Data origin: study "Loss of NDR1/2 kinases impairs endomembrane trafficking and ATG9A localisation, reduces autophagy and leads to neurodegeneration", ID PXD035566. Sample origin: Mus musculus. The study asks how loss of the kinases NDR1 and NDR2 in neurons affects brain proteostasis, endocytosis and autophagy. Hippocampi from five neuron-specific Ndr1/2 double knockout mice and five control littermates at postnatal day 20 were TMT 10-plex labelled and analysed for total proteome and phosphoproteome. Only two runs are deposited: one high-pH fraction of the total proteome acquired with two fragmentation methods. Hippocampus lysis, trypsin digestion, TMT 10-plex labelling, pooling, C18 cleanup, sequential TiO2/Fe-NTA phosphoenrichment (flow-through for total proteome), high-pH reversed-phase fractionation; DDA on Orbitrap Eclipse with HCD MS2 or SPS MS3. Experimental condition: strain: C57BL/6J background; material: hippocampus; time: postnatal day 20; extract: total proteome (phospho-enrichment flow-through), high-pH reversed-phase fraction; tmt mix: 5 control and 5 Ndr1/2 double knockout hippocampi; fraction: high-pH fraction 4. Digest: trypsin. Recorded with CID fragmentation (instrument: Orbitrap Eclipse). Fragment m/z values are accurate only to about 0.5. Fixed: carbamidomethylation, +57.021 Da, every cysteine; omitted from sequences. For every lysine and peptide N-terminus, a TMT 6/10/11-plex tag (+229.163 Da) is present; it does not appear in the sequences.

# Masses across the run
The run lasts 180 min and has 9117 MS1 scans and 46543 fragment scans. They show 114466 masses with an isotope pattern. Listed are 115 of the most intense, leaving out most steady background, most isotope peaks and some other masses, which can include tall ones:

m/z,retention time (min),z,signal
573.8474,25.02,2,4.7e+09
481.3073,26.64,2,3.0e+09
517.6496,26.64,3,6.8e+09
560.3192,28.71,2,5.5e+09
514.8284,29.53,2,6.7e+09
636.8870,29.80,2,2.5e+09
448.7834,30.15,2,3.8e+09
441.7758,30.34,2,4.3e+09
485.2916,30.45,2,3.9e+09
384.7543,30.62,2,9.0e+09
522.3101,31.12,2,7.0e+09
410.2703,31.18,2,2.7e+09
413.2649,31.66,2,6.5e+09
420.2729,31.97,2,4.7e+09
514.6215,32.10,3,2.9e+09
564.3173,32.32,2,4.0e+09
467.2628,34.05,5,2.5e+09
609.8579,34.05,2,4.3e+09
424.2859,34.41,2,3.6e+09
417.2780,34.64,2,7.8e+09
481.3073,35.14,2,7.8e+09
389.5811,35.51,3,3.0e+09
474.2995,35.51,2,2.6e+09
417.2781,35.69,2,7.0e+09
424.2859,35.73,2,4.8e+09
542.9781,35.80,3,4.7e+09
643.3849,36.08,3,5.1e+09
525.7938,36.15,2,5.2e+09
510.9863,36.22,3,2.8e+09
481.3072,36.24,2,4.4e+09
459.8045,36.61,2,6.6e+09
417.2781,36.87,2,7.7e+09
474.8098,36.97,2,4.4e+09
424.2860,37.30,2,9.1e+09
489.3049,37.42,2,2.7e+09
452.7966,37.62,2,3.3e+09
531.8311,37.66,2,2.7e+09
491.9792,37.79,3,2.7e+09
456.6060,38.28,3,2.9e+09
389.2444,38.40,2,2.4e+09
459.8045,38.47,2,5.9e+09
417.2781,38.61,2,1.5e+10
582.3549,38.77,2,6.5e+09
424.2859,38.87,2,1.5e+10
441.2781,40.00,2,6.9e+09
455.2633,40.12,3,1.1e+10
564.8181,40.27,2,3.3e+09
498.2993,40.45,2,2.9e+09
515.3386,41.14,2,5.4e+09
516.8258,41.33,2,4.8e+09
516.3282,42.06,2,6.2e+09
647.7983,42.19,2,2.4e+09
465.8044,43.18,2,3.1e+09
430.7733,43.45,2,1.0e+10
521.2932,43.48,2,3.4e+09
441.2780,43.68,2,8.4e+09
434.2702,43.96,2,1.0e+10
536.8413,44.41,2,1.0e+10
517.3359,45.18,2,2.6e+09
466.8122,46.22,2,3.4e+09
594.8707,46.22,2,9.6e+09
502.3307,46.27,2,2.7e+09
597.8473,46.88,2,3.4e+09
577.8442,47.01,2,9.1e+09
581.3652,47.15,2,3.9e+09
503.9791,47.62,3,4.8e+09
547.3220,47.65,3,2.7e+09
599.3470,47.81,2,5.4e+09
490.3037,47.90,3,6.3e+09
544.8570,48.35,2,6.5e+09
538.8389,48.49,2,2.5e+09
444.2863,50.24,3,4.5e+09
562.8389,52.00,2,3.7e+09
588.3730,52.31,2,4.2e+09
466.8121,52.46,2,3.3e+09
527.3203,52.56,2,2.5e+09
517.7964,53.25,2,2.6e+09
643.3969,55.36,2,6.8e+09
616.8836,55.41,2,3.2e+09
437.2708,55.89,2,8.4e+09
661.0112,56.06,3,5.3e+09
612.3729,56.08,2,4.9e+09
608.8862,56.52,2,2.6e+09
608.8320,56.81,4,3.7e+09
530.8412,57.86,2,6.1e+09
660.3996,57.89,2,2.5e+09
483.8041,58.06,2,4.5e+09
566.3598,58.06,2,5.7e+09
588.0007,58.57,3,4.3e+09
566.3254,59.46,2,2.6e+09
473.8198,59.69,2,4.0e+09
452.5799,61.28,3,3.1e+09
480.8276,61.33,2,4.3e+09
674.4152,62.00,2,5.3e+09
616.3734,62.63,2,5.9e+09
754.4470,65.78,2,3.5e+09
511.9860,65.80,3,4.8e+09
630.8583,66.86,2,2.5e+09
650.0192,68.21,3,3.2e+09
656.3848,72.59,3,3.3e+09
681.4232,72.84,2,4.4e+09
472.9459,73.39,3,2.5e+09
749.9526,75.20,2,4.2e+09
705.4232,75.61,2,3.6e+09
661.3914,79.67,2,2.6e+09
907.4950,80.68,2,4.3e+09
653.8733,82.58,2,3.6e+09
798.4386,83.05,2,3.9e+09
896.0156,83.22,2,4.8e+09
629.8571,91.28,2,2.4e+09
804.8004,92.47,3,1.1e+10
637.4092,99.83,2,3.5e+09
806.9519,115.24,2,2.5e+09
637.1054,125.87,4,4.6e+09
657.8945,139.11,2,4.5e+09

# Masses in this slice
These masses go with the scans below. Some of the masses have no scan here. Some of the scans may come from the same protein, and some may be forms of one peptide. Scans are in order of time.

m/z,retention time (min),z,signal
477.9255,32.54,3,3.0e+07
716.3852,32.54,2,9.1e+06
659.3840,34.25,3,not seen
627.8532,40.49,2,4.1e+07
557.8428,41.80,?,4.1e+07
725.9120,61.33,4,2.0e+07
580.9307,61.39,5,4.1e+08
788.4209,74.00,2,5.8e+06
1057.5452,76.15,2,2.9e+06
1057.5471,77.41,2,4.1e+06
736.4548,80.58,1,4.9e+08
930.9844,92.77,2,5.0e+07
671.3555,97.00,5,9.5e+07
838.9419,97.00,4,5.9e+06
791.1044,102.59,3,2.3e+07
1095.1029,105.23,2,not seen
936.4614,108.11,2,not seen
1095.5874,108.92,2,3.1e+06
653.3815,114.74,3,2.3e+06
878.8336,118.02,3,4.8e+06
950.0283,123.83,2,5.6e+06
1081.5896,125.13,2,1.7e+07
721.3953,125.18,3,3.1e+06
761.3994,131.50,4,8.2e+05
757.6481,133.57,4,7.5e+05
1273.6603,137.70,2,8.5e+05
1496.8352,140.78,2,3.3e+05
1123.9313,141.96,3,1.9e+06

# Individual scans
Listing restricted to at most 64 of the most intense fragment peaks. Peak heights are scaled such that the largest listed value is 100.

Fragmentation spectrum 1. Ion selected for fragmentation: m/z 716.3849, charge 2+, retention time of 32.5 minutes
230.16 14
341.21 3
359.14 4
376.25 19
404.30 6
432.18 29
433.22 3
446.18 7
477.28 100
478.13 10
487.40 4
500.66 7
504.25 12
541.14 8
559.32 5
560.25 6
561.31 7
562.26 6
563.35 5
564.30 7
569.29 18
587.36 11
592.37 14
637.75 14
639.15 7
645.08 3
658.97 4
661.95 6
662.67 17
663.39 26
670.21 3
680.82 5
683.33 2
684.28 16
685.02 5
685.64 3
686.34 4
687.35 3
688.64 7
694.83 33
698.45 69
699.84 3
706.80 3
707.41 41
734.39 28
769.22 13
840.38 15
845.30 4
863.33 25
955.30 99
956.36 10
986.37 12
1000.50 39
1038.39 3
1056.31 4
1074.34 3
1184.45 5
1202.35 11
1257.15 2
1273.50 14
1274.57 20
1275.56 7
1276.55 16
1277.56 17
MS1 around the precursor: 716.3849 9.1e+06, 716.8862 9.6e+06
Sequence: W(ox)HEAADTK
Match probability: 90%
Fragment ions:
y1+	376.25
y2+	477.28
y3+	592.37
y4+	663.39
y5+	734.39
y6+	863.33
y7+	1000.50
y7++	500.66
b1+	432.18
b2+	569.29
b3+	698.45
b4+	769.22
b5+	840.38
b6+	955.30
b7-H2O+	1038.39
a1+	404.30
a2+	541.14
parent-H2O++	707.41
b1+ M+1	433.22
y2+ M+1	478.13
b6+ M+1	956.36

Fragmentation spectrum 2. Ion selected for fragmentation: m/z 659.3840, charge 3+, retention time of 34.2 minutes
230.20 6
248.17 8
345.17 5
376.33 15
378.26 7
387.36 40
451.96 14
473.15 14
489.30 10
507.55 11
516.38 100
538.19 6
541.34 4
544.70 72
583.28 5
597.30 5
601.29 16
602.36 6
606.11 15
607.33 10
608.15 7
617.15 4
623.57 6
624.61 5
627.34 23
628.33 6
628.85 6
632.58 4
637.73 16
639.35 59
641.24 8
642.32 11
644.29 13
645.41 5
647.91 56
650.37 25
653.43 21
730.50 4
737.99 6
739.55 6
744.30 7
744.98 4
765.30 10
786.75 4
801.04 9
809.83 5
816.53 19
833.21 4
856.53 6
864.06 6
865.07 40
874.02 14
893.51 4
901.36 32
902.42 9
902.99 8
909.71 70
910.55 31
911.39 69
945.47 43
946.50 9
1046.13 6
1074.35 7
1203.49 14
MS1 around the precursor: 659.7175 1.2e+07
Sequence: DKQDEEQRLK
Match probability: 99%
Fragment ions:
y1+	376.33
y2+	489.30
y4++	387.36
y5++	451.96
y6++	516.38
y8++	637.73
y9++	816.53
y9+++	544.70
b1+	345.17
b4+	945.47
b4++	473.15
b5+	1074.35
b6+	1203.49
b8++	744.30
b9++	801.04
y3-H2O+	627.34
y8-H2O++	628.85
parent-H2O+++	653.43
b4+ M+1	946.50

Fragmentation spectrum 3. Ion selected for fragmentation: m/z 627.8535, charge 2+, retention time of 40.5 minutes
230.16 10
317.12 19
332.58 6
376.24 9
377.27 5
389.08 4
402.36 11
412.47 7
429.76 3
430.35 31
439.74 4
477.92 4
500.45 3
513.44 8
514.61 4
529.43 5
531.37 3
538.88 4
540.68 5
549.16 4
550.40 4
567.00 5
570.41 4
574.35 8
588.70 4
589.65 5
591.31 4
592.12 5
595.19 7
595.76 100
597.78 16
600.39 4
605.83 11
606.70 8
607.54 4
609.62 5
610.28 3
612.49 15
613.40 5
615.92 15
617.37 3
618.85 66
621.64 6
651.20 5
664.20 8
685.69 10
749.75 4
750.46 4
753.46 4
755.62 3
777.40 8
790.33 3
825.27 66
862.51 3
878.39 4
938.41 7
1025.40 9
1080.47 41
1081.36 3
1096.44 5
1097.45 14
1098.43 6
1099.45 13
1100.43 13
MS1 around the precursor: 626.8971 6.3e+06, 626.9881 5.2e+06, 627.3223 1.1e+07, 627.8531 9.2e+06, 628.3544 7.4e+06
Sequence: SIPHITSDR
Match probability: 98%
Fragment ions:
y5+	591.31
y7+	825.27
y8+	938.41
b1+	317.12
b2+	430.35
b5+	777.40
b6+	878.39
b8+	1080.47
a2+	402.36
parent-H2O++	618.85
b8+ M+1	1081.36

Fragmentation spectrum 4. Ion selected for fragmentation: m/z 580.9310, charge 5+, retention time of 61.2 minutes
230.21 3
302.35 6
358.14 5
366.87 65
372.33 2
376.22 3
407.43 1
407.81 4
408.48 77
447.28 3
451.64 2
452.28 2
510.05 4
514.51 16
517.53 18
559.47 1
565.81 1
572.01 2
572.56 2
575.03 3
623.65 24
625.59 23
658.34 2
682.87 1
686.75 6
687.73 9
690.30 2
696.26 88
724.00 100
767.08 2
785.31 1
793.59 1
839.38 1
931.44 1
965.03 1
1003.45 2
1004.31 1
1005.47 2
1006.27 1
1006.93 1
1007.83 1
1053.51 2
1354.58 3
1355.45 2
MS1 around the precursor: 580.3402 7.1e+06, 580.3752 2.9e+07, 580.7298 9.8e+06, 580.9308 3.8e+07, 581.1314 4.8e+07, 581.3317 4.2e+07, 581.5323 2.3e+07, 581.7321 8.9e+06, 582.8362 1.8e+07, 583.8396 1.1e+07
Sequence: IKDPDAAKPEDWDERAK
Match probability: 99%
Fragment ions:
y1+	376.22
y2+	447.28
y3++	302.35
y4++	366.87
y6++	517.53
y7++	575.03
y9++	687.73
y12+++	625.59
y14+++	696.26
b3++	408.48
b5++	514.51
b8+++	510.05
b11+++	623.65
b13+++	724.00

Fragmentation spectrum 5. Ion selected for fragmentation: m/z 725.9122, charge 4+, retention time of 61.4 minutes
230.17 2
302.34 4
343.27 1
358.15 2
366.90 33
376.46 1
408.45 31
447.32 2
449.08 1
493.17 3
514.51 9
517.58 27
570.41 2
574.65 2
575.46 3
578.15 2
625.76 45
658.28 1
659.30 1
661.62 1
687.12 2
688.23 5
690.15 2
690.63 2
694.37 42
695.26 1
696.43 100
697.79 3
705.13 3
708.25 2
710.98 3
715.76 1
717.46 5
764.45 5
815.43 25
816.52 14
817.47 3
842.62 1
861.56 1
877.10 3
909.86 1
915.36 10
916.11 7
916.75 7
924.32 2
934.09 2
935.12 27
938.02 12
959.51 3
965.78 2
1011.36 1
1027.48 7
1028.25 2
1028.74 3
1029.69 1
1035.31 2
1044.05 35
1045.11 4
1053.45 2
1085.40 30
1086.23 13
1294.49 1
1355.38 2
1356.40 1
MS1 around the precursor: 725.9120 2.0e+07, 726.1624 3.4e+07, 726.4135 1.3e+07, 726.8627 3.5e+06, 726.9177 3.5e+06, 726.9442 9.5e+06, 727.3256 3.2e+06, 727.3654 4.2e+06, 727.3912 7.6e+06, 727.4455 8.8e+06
Same neutral mass as scan 4, in a different charge state and at about the same time. Recurring here: scan 4's b5++, y2+, y3++, y4++, y6++, y9++, y12+++ and y14+++.
Sequence: IKDPDAAKPEDWDERAK
Match probability: 99%
Fragment ions:
y2+	447.32
y3++	302.34
y4++	366.90
y6++	517.58
y9++	688.23
y12+++	625.76
y14++	1044.05
y14+++	696.43
b3+	815.43
b3++	408.45
b5++	514.51
b10++	877.10
b13++	1085.40
b3+ M+1	816.52

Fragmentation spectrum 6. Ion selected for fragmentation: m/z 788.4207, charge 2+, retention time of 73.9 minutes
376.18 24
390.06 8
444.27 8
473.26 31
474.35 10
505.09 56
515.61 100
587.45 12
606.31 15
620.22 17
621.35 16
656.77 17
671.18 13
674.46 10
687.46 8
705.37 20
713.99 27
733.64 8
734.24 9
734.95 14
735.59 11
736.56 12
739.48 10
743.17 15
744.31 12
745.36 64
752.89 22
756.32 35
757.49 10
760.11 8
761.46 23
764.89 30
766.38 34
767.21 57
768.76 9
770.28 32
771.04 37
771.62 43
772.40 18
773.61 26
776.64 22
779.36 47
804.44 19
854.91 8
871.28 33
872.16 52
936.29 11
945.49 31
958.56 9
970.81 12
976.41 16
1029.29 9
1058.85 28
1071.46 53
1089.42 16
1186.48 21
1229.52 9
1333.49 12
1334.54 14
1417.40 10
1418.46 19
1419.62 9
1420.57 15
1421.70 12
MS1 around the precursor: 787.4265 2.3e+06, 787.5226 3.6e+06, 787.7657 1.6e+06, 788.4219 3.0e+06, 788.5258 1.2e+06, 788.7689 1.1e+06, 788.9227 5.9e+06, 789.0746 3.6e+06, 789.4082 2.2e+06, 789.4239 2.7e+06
Sequence: CDTVVTAISAGPR
Match probability: 99%
Fragment ions:
y7+	671.18
y9+	871.28
y11+	1071.46
y12+	1186.48
b1+	390.06
b2+	505.09
b7+	976.41
b8+	1089.42
b10-H2O+	1229.52
parent-H2O++	779.36

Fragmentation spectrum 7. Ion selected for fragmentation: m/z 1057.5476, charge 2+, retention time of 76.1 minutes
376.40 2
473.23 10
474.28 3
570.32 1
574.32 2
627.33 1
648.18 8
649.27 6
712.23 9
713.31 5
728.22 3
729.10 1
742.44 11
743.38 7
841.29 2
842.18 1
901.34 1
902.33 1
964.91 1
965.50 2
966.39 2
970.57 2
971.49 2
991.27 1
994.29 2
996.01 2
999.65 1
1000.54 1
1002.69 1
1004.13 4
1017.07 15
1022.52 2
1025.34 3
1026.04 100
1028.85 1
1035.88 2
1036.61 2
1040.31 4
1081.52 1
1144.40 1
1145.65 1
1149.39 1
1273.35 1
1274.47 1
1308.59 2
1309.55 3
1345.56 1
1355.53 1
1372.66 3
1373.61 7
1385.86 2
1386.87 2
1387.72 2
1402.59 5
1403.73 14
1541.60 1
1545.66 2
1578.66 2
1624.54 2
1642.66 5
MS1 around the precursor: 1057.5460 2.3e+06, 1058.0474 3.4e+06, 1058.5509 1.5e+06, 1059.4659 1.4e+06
Sequence: no peptide assigned

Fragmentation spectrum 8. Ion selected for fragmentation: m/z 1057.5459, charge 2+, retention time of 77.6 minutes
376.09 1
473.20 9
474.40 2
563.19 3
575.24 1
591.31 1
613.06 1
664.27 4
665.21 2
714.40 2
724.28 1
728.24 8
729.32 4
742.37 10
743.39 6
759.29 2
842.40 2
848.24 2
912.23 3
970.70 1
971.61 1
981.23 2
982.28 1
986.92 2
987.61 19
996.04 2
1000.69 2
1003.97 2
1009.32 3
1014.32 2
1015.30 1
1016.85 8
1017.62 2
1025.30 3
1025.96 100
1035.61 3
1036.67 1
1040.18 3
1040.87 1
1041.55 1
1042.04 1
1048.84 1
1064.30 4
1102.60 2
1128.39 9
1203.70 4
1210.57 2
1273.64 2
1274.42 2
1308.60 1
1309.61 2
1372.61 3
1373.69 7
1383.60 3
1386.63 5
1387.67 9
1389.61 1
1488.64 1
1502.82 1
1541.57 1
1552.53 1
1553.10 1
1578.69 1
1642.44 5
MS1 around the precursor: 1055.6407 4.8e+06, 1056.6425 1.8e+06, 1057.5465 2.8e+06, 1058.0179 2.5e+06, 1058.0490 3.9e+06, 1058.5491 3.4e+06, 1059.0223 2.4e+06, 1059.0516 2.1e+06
Sequence: GM(diox)YDGPVYEVPATPK
Match probability: 40%
Other possibilities: none of these [60%]
Fragment ions:
y2+	473.20
y5+	742.37
y11+	1386.63
b4+	728.24
b10+	1372.61
b4+ M+1	729.32
y5+ M+1	743.39

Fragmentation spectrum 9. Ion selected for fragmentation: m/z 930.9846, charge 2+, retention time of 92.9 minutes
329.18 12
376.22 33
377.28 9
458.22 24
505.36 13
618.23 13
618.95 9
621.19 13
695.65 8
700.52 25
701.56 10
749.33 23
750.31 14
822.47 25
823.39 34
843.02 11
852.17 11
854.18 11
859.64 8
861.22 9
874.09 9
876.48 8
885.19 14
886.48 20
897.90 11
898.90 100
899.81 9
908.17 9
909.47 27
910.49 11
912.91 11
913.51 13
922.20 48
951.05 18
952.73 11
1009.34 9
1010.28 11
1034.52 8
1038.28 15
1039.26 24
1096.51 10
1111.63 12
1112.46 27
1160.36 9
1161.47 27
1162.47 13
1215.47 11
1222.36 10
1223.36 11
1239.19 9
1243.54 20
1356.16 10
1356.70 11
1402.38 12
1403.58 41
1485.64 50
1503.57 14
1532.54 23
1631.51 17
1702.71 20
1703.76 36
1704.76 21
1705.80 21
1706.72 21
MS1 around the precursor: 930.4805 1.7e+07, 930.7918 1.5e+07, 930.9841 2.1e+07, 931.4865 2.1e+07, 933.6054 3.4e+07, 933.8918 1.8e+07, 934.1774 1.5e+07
Sequence: unknown

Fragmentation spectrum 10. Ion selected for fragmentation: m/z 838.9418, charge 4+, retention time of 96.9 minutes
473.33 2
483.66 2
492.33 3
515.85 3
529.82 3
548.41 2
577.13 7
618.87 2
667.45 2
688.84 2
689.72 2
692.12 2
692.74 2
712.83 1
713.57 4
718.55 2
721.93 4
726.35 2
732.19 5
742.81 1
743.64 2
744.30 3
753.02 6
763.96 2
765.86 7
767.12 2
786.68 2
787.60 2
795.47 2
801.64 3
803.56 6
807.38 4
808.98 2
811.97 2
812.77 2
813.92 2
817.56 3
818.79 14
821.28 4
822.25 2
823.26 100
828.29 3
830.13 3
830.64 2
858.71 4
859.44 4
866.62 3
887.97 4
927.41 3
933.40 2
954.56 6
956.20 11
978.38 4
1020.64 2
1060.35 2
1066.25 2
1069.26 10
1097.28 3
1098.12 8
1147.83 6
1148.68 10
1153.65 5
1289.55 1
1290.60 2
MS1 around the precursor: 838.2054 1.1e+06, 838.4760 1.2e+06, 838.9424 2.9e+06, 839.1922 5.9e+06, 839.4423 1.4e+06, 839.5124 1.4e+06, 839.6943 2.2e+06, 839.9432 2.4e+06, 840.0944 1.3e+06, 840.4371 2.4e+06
Sequence: RILEM(ox)GITGPEGHALSRPEELEAEAVFR
Match probability: 99%
Fragment ions:
y4+	492.33
y7+	821.28
y14++	823.26
y17++	956.20
y19++	1069.26
b6++	473.33
b7++	529.82
b11++	721.93
b13++	818.79
y7+ M+1	822.25

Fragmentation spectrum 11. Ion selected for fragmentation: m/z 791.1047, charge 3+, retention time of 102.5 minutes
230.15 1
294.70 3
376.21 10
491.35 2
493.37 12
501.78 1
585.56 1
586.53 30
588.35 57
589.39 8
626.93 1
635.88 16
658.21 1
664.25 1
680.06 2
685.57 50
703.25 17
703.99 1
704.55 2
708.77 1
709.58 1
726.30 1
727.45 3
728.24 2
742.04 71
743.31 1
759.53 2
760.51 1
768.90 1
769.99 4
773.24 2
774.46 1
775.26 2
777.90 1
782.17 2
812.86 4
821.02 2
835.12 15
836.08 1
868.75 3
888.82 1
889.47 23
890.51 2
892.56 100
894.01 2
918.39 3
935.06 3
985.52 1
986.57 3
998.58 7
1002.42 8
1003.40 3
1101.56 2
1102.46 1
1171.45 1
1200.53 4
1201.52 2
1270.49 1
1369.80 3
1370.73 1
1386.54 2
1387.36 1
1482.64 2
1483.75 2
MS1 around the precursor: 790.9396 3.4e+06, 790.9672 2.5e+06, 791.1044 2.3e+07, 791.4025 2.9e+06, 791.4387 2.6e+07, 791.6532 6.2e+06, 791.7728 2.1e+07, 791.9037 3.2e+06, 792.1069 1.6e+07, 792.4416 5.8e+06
Sequence: GRIAVGSDADVVIWDPDK
Match probability: 99%
Fragment ions:
y1+	376.21
y3+	588.35
y3++	294.70
y4+	703.25
y5+	889.47
y6+	1002.42
y7+	1101.56
y8+	1200.53
b8++	493.37
b10++	586.53
b11++	635.88
b12+	1369.80
b12++	685.57
b13+	1482.64
b13++	742.04
b14++	835.12
b15++	892.56
b17++	998.58
y3+ M+1	589.39
y5+ M+1	890.51
y6+ M+1	1003.40
y7+ M+1	1102.46
y8+ M+1	1201.52
b12+ M+1	1370.73

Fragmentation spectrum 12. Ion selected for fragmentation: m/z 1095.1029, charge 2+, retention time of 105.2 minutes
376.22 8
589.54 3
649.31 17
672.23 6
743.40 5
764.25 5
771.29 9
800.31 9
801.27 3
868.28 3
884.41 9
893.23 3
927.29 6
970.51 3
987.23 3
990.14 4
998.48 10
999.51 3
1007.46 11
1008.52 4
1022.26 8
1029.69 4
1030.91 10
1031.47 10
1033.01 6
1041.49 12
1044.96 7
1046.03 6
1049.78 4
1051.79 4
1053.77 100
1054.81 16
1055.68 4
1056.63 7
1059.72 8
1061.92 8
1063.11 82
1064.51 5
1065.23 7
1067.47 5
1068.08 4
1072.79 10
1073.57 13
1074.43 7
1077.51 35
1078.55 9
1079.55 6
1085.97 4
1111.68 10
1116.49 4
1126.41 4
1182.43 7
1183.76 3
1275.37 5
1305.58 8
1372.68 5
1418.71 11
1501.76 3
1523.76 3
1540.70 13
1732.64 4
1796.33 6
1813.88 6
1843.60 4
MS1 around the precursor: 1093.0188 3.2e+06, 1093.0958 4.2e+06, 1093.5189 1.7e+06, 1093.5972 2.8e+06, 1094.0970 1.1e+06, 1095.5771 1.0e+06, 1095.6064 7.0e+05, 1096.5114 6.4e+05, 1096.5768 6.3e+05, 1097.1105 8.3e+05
Sequence: VQTNVLNIANEDCIK
Match probability: 99%
Fragment ions:
y1+	376.22
y3+	649.31
y4+	764.25
y5+	893.23
y6+	1007.46
y9+	1305.58
y10+	1418.71
b4+	672.23
b5+	771.29
b6+	884.41
b7+	998.48
b8+	1111.68
b12+	1540.70
b14+	1813.88
b12-NH3+	1523.76
a5+	743.40
a7+	970.51
parent-H2O++	1085.97
b7+ M+1	999.51
y6+ M+1	1008.52

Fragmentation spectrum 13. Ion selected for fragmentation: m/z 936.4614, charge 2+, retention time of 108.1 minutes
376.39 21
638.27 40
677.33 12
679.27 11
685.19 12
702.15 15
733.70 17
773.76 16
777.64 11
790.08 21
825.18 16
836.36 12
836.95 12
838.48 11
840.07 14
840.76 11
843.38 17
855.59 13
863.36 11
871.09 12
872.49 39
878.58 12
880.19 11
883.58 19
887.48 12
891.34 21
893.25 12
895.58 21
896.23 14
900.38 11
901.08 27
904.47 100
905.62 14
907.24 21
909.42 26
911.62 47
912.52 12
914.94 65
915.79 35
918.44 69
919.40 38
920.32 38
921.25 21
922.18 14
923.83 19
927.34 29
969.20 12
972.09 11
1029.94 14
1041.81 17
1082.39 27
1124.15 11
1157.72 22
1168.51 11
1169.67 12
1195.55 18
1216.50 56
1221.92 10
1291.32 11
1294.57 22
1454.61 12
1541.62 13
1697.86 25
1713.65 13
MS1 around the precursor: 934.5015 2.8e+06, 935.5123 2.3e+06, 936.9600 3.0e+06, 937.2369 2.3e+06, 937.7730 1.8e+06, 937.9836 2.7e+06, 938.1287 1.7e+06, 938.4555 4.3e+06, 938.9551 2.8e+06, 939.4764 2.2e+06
Sequence: TSYGW(ox)IEIVGCADR
Match probability: 75%
Other possibilities: none of these [25%]
Fragment ions:
y6+	677.33
y7+	790.08
y11+	1291.32
y12+	1454.61
y13+	1541.62
b4+	638.27
b7+	1082.39
b8+	1195.55
b9+	1294.57
b13+	1697.86
parent-H2O++	927.34

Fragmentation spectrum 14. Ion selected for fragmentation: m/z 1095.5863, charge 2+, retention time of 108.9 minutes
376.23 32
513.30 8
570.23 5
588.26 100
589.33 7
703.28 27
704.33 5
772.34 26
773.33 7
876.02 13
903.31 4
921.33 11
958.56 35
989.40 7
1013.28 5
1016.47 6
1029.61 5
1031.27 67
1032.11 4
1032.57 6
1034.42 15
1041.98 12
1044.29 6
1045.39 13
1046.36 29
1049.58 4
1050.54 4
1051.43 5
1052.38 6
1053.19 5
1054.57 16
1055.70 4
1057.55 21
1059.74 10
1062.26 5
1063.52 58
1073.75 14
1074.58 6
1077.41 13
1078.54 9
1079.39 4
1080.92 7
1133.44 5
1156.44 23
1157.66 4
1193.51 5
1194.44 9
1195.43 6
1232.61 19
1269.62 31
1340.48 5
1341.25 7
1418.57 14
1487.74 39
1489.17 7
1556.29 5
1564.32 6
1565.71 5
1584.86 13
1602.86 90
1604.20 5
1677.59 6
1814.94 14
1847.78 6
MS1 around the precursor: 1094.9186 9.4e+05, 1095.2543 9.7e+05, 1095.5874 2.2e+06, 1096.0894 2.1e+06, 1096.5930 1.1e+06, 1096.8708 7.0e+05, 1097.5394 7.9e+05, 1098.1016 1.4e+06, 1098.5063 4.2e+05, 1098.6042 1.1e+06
Compared with scan 11, the neutral mass is about 181.13 Da lighter. The peaks in common include scan 11's y1+, y3+ and y4+.
Sequence: IAVGSDADVVIW(diox)DPDK
Match probability: 90%
Fragment ions:
y1+	376.23
y3+	588.26
y4+	703.28
y5+	921.33
y6+	1034.42
y7+	1133.44
y8+	1232.61
y10+	1418.57
y13+	1677.59
y15+	1847.78
b3+	513.30
b6+	772.34
b8+	958.56
b9+	1057.55
b10+	1156.44
b11+	1269.62
b12+	1487.74
b13+	1602.86
b15+	1814.94
y5-H2O+	903.31
y6-H2O+	1016.47
b13-H2O+	1584.86
y3+ M+1	589.33
y4+ M+1	704.33
b6+ M+1	773.33

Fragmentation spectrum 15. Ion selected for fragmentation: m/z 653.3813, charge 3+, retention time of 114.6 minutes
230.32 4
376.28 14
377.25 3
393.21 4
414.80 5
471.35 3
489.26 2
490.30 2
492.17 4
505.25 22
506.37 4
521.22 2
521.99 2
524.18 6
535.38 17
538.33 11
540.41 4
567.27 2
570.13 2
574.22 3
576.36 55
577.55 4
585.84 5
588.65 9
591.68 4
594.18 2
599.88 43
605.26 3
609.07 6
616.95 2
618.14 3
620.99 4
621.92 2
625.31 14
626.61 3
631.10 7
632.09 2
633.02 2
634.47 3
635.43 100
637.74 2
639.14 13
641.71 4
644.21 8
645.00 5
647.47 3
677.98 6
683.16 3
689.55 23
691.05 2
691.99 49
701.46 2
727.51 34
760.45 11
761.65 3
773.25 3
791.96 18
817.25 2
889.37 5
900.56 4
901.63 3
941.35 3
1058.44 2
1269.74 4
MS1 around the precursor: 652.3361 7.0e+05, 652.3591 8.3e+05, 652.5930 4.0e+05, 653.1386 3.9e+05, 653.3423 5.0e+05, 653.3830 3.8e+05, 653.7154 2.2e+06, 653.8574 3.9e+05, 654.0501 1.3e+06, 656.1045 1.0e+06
Sequence: RALEELQEAIAEK
Match probability: 99%
Fragment ions:
y1+	376.28
y2+	505.25
y3+	576.36
y4+	689.55
y5+	760.45
b5++	414.80
b6++	471.35
b7++	535.38
b8++	599.88
b9+	1269.74
b9++	635.43
b10++	691.99
b11++	727.51
b12++	791.96
y1+ M+1	377.25
y2+ M+1	506.37
y3+ M+1	577.55

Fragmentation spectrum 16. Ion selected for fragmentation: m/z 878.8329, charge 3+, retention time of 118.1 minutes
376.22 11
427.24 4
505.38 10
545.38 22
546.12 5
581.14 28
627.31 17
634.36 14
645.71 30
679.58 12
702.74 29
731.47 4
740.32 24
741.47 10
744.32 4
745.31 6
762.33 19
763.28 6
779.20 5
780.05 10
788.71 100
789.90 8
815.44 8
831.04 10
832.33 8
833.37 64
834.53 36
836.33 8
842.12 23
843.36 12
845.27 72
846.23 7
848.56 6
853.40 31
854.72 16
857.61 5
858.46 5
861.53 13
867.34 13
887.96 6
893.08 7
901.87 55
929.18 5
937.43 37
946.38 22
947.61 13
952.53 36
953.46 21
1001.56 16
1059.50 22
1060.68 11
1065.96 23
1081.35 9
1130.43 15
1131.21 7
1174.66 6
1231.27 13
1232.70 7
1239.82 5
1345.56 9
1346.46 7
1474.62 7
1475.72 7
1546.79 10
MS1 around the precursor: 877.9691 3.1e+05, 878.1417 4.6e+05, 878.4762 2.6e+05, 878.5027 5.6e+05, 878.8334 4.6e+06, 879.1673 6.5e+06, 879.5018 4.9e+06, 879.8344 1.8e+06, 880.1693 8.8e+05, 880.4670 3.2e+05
Sequence: GLGAVILVHAENGDLIAQEQ(deam)K
Match probability: 95%
Fragment ions:
y1+	376.22
y3+	634.36
y4+	762.33
y5+	833.37
y6+	946.38
y7+	1059.50
y10+	1345.56
y11+	1474.62
y13++	842.12
b5+	627.31
b6+	740.32
b7+	853.40
b7++	427.24
b8+	952.53
b9++	545.38
b10++	581.14
b11++	645.71
b12++	702.74
b14++	788.71
b15++	845.27
b16++	901.87
b17++	937.43
b18++	1001.56
b19++	1065.96
b20++	1130.43
y4-H2O+	744.32
y4-NH3+	745.31
y5-H2O+	815.44
b15-NH3++ or b15-H2O++	836.33
b6+ M+1	741.47
y4+ M+1	763.28
y5+ M+1	834.53
b8+ M+1	953.46
y7+ M+1	1060.68
y10+ M+1	1346.46
y11+ M+1	1475.72

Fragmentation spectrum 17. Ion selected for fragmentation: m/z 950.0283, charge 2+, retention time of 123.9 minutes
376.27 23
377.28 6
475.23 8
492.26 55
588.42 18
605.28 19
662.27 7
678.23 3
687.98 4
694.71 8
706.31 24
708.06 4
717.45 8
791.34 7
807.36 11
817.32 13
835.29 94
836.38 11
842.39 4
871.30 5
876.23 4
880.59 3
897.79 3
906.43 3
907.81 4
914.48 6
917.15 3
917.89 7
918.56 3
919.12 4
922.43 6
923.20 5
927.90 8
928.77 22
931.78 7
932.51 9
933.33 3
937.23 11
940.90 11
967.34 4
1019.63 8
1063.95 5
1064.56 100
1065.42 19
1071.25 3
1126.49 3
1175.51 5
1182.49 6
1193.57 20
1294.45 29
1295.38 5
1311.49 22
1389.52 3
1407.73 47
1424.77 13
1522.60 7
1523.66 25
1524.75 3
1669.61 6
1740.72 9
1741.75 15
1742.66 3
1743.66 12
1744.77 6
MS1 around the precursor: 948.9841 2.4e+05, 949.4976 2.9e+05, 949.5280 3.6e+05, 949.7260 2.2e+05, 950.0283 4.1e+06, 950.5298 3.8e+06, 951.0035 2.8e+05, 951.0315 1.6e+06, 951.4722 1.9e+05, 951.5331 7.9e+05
Sequence: FDLTEPSYELVK
Match probability: 99%
Fragment ions:
y1+	376.27
y3+	588.42
y4+	717.45
y5+	880.59
y6+	967.34
y7+	1064.56
y8+	1193.57
y9+	1294.45
y10+	1407.73
y11+	1522.60
b2+	492.26
b3+	605.28
b4+	706.31
b5+	835.29
b6+	932.51
b7+	1019.63
b8+	1182.49
b9+	1311.49
b10+	1424.77
b11+	1523.66
y8-H2O+	1175.51
b5-H2O+	817.32
b6-H2O+	914.48
a4+	678.23
a5+	807.36
parent-H2O++	940.90
b5+ M+1	836.38
b6+ M+1	933.33
y7+ M+1	1065.42
y9+ M+1	1295.38
b11+ M+1	1524.75

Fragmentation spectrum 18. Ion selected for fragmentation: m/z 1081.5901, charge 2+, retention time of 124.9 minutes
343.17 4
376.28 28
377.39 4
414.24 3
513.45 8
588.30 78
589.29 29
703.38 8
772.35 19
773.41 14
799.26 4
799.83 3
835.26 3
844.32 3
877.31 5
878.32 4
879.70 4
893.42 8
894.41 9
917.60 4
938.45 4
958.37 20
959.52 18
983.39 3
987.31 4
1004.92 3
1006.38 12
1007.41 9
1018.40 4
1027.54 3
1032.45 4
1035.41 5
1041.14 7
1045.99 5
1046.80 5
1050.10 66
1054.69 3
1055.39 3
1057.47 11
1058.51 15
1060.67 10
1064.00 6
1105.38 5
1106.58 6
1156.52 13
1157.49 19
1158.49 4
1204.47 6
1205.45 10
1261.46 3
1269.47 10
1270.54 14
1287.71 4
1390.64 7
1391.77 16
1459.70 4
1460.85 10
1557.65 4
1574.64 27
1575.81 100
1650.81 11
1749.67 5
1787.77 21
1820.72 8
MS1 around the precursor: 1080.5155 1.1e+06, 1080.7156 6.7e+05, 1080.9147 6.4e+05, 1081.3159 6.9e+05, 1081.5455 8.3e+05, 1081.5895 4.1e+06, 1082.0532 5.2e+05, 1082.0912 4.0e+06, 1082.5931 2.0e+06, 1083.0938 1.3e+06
Compared with scan 14, the neutral mass is about 27.99 Da lighter. Recurring here: that scan's b6+, b8+, b9+, b10+, b11+, y1+, y3+ and y4+. Shifted by that mass: scan 14's b12+ to 1459.70, b13+ to 1574.64, y5+ to 893.42, y6+ to 1006.38, y7+ to 1105.38.
Sequence: IAVGSDADVVIW(kyn)DPDK
Match probability: 90%
Fragment ions:
y1+	376.28
y3+	588.30
y4+	703.38
y5+	893.42
y6+	1006.38
y7+	1105.38
y8+	1204.47
y10+	1390.64
b1+	343.17
b2+	414.24
b3+	513.45
b6+	772.35
b8+	958.37
b9+	1057.47
b10+	1156.52
b11+	1269.47
b12+	1459.70
b13+	1574.64
y12-NH3+	1575.81
y1+ M+1	377.39
y3+ M+1	589.29
y6+ M+1	1007.41

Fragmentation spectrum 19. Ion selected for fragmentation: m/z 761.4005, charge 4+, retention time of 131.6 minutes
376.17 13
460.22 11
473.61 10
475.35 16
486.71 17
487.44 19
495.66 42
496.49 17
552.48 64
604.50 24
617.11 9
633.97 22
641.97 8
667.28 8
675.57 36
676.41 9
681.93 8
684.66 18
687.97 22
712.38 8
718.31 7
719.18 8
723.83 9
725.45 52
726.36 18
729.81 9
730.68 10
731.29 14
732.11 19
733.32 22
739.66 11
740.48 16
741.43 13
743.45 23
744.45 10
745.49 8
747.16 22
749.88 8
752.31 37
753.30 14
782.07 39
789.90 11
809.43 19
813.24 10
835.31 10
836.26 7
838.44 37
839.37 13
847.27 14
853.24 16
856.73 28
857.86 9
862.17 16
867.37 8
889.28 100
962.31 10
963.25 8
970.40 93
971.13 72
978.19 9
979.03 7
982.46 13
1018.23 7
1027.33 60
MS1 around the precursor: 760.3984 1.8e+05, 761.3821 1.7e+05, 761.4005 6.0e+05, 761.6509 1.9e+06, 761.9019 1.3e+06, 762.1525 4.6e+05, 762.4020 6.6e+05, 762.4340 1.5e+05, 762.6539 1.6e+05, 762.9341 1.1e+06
Sequence: unassigned

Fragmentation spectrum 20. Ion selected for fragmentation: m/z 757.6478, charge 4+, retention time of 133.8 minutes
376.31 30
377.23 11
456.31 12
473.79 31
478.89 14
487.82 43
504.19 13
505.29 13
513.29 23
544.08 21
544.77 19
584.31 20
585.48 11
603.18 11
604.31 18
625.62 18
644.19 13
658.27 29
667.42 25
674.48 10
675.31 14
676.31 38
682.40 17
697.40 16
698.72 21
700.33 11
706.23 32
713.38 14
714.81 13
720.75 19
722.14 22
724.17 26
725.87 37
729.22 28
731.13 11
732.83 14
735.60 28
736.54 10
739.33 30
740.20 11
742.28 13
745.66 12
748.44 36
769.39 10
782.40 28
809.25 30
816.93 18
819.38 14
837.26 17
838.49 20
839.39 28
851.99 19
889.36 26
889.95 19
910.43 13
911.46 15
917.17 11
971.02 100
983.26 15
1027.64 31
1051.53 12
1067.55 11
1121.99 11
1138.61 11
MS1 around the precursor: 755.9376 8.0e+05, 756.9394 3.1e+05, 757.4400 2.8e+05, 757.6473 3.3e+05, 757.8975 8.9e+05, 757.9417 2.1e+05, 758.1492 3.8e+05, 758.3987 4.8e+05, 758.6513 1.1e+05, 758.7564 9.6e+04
Sequence: DDEFTHLYTLIVRPDN(deam)TYEVK
Match probability: 90%
Fragment ions:
y1+	376.31
y3+	604.31
y10++	725.87
y11++	782.40
y14++	971.02
y15++	1027.64
b5+	837.26
b6++	487.82
b10++	732.83
b13++	917.17
b5-H2O+	819.38
b9++ or y9++	676.31
y12++ or b12++	839.39
y1+ M+1	377.23

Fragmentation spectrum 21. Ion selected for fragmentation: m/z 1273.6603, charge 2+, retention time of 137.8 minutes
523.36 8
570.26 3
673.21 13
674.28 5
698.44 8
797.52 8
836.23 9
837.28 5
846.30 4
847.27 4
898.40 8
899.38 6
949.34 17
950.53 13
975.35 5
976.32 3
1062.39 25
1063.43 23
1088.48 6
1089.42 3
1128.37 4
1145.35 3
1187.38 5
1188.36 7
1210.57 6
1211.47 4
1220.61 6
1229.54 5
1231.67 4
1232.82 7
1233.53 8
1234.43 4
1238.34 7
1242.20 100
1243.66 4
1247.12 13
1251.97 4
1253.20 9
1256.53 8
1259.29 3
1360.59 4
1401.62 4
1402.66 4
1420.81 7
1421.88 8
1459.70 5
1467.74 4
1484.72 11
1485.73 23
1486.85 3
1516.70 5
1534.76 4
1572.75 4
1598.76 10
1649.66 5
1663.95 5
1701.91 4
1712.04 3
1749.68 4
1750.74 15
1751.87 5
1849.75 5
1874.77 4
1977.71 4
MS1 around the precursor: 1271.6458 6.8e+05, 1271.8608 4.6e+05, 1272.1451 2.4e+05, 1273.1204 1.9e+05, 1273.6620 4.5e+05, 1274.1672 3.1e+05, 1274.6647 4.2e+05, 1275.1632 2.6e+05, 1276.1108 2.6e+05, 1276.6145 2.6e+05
Sequence: NPEQVSFNTIVIESVVECPR
Match probability: 90%
Fragment ions:
y7+	846.30
y8+	975.35
y9+	1088.48
b3+	570.26
b4+	698.44
b5+	797.52
b9-NH3+	1229.54
y8+ M+1	976.32
y9+ M+1	1089.42

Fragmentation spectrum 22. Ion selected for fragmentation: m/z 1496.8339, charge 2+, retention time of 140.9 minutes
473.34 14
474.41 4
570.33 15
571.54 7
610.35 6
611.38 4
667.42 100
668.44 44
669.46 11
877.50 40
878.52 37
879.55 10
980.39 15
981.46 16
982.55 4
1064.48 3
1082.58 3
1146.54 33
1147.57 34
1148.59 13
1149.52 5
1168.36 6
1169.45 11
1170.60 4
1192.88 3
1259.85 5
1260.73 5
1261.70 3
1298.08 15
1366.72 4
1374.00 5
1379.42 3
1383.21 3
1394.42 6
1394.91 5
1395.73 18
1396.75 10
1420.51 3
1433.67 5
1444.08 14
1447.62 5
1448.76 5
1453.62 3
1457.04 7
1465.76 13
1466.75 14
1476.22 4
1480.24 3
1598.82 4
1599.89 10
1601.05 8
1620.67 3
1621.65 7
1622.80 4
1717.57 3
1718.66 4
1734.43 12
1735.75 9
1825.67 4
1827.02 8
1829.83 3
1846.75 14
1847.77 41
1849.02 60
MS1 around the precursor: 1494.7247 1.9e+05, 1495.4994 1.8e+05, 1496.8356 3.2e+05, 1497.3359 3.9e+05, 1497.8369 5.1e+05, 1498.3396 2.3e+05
Sequence: GIPLPTGDTSPEPELLPGDPLPPPK
Match probability: 99%
Fragment ions:
y2+	473.34
y3+	570.33
y4+	667.42
y6+	877.50
y9+	1146.54
y10+	1259.85
y13+	1598.82
b4+	610.35
b8+	980.39
b12+	1394.91
b14+	1620.67
b16+	1846.75
a12+	1366.72
y2+ M+1	474.41
y4+ M+1	668.44

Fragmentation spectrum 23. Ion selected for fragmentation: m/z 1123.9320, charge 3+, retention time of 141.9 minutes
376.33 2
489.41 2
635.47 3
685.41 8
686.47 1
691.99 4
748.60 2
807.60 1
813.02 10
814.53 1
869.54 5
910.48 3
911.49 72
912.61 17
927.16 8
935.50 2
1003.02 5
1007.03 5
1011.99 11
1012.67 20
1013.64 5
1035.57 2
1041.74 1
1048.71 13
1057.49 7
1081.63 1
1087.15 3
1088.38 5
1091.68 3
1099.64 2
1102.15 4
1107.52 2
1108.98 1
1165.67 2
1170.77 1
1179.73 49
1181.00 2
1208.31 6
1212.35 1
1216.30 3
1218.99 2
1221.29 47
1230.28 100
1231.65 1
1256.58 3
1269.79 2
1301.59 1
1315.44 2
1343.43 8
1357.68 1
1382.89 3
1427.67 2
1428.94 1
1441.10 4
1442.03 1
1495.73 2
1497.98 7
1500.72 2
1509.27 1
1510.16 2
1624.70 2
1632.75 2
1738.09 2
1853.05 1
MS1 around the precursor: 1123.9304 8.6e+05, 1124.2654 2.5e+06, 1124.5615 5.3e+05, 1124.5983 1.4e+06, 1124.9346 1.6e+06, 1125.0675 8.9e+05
Sequence: QHFIQEEQILEIDCTMLTPEPVLK
Match probability: 99%
Fragment ions:
y2+	489.41
y4+	685.41
y6+	911.49
y9+	1256.58
b8++	635.47
b9++	691.99
b10+	1495.73
b10++	748.60
b11++	813.02
b12+	1738.09
b12++	869.54
b13+	1853.05
b13++	927.16
b14++	1007.03
b15++	1057.49
b18++	1230.28
b20++	1343.43
b22++	1441.10
b15-H2O++	1048.71
b18-H2O++	1221.29
y7+ or b6+	1012.67
y18++ or b17++	1179.73
y4+ M+1	686.47
y6+ M+1	912.61

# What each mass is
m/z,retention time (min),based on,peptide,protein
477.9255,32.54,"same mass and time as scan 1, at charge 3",W(ox)HEAADTK,Crmp1
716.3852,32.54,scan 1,W(ox)HEAADTK,Crmp1
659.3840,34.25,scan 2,DKQDEEQRLK,Calr
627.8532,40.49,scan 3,SIPHITSDR,Crmp1
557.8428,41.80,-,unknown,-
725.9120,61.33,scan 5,IKDPDAAKPEDWDERAK,Calr
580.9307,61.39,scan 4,IKDPDAAKPEDWDERAK,Calr
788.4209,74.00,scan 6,CDTVVTAISAGPR,Rars2
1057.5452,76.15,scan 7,unknown,-
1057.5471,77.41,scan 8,GM(diox)YDGPVYEVPATPK (only a guess),"Crmp1, if the peptide is right"
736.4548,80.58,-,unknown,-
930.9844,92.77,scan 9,unknown,-
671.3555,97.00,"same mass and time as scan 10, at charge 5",RILEM(ox)GITGPEGHALSRPEELEAEAVFR,Crmp1
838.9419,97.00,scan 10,RILEM(ox)GITGPEGHALSRPEELEAEAVFR,Crmp1
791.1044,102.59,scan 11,GRIAVGSDADVVIWDPDK,Crmp1
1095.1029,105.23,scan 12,VQTNVLNIANEDCIK,Tenm3
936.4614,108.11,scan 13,TSYGW(ox)IEIVGCADR (uncertain),"Gars1, if the peptide is right"
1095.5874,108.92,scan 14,IAVGSDADVVIW(diox)DPDK,Crmp1
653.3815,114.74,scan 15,RALEELQEAIAEK,Hook1
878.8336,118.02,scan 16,GLGAVILVHAENGDLIAQEQ(deam)K,Crmp1
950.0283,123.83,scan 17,FDLTEPSYELVK,Tenm3
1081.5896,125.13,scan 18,IAVGSDADVVIW(kyn)DPDK,Crmp1
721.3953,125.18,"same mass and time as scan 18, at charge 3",IAVGSDADVVIW(kyn)DPDK,Crmp1
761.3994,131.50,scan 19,unknown,-
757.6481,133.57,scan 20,DDEFTHLYTLIVRPDN(deam)TYEVK,Calr
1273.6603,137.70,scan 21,NPEQVSFNTIVIESVVECPR,Tenm3
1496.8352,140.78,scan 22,GIPLPTGDTSPEPELLPGDPLPPPK,Eif3g
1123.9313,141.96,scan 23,QHFIQEEQILEIDCTMLTPEPVLK,Gars1

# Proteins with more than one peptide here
- Scans 1, 3, 10, 11, 14, 16 and 18: 6 peptides of Dihydropyrimidinase-related protein 1 (Crmp1, P97427). These scans cover residues 8-16, 123-130, 190-238 and 399-416 of its 572 residues. Scan 8 may belong here too.
- Scans 2, 4, 5 and 20: 3 peptides of Calreticulin (Calr, P14211). These scans cover residues 165-185, 208-224 and 359-368 of its 416 residues.
- Scans 12, 17 and 21: 3 peptides of Teneurin-3 (Tenm3, Q9WTS6). These scans cover residues 501-520, 2445-2456 and 2525-2539 of its 2715 residues.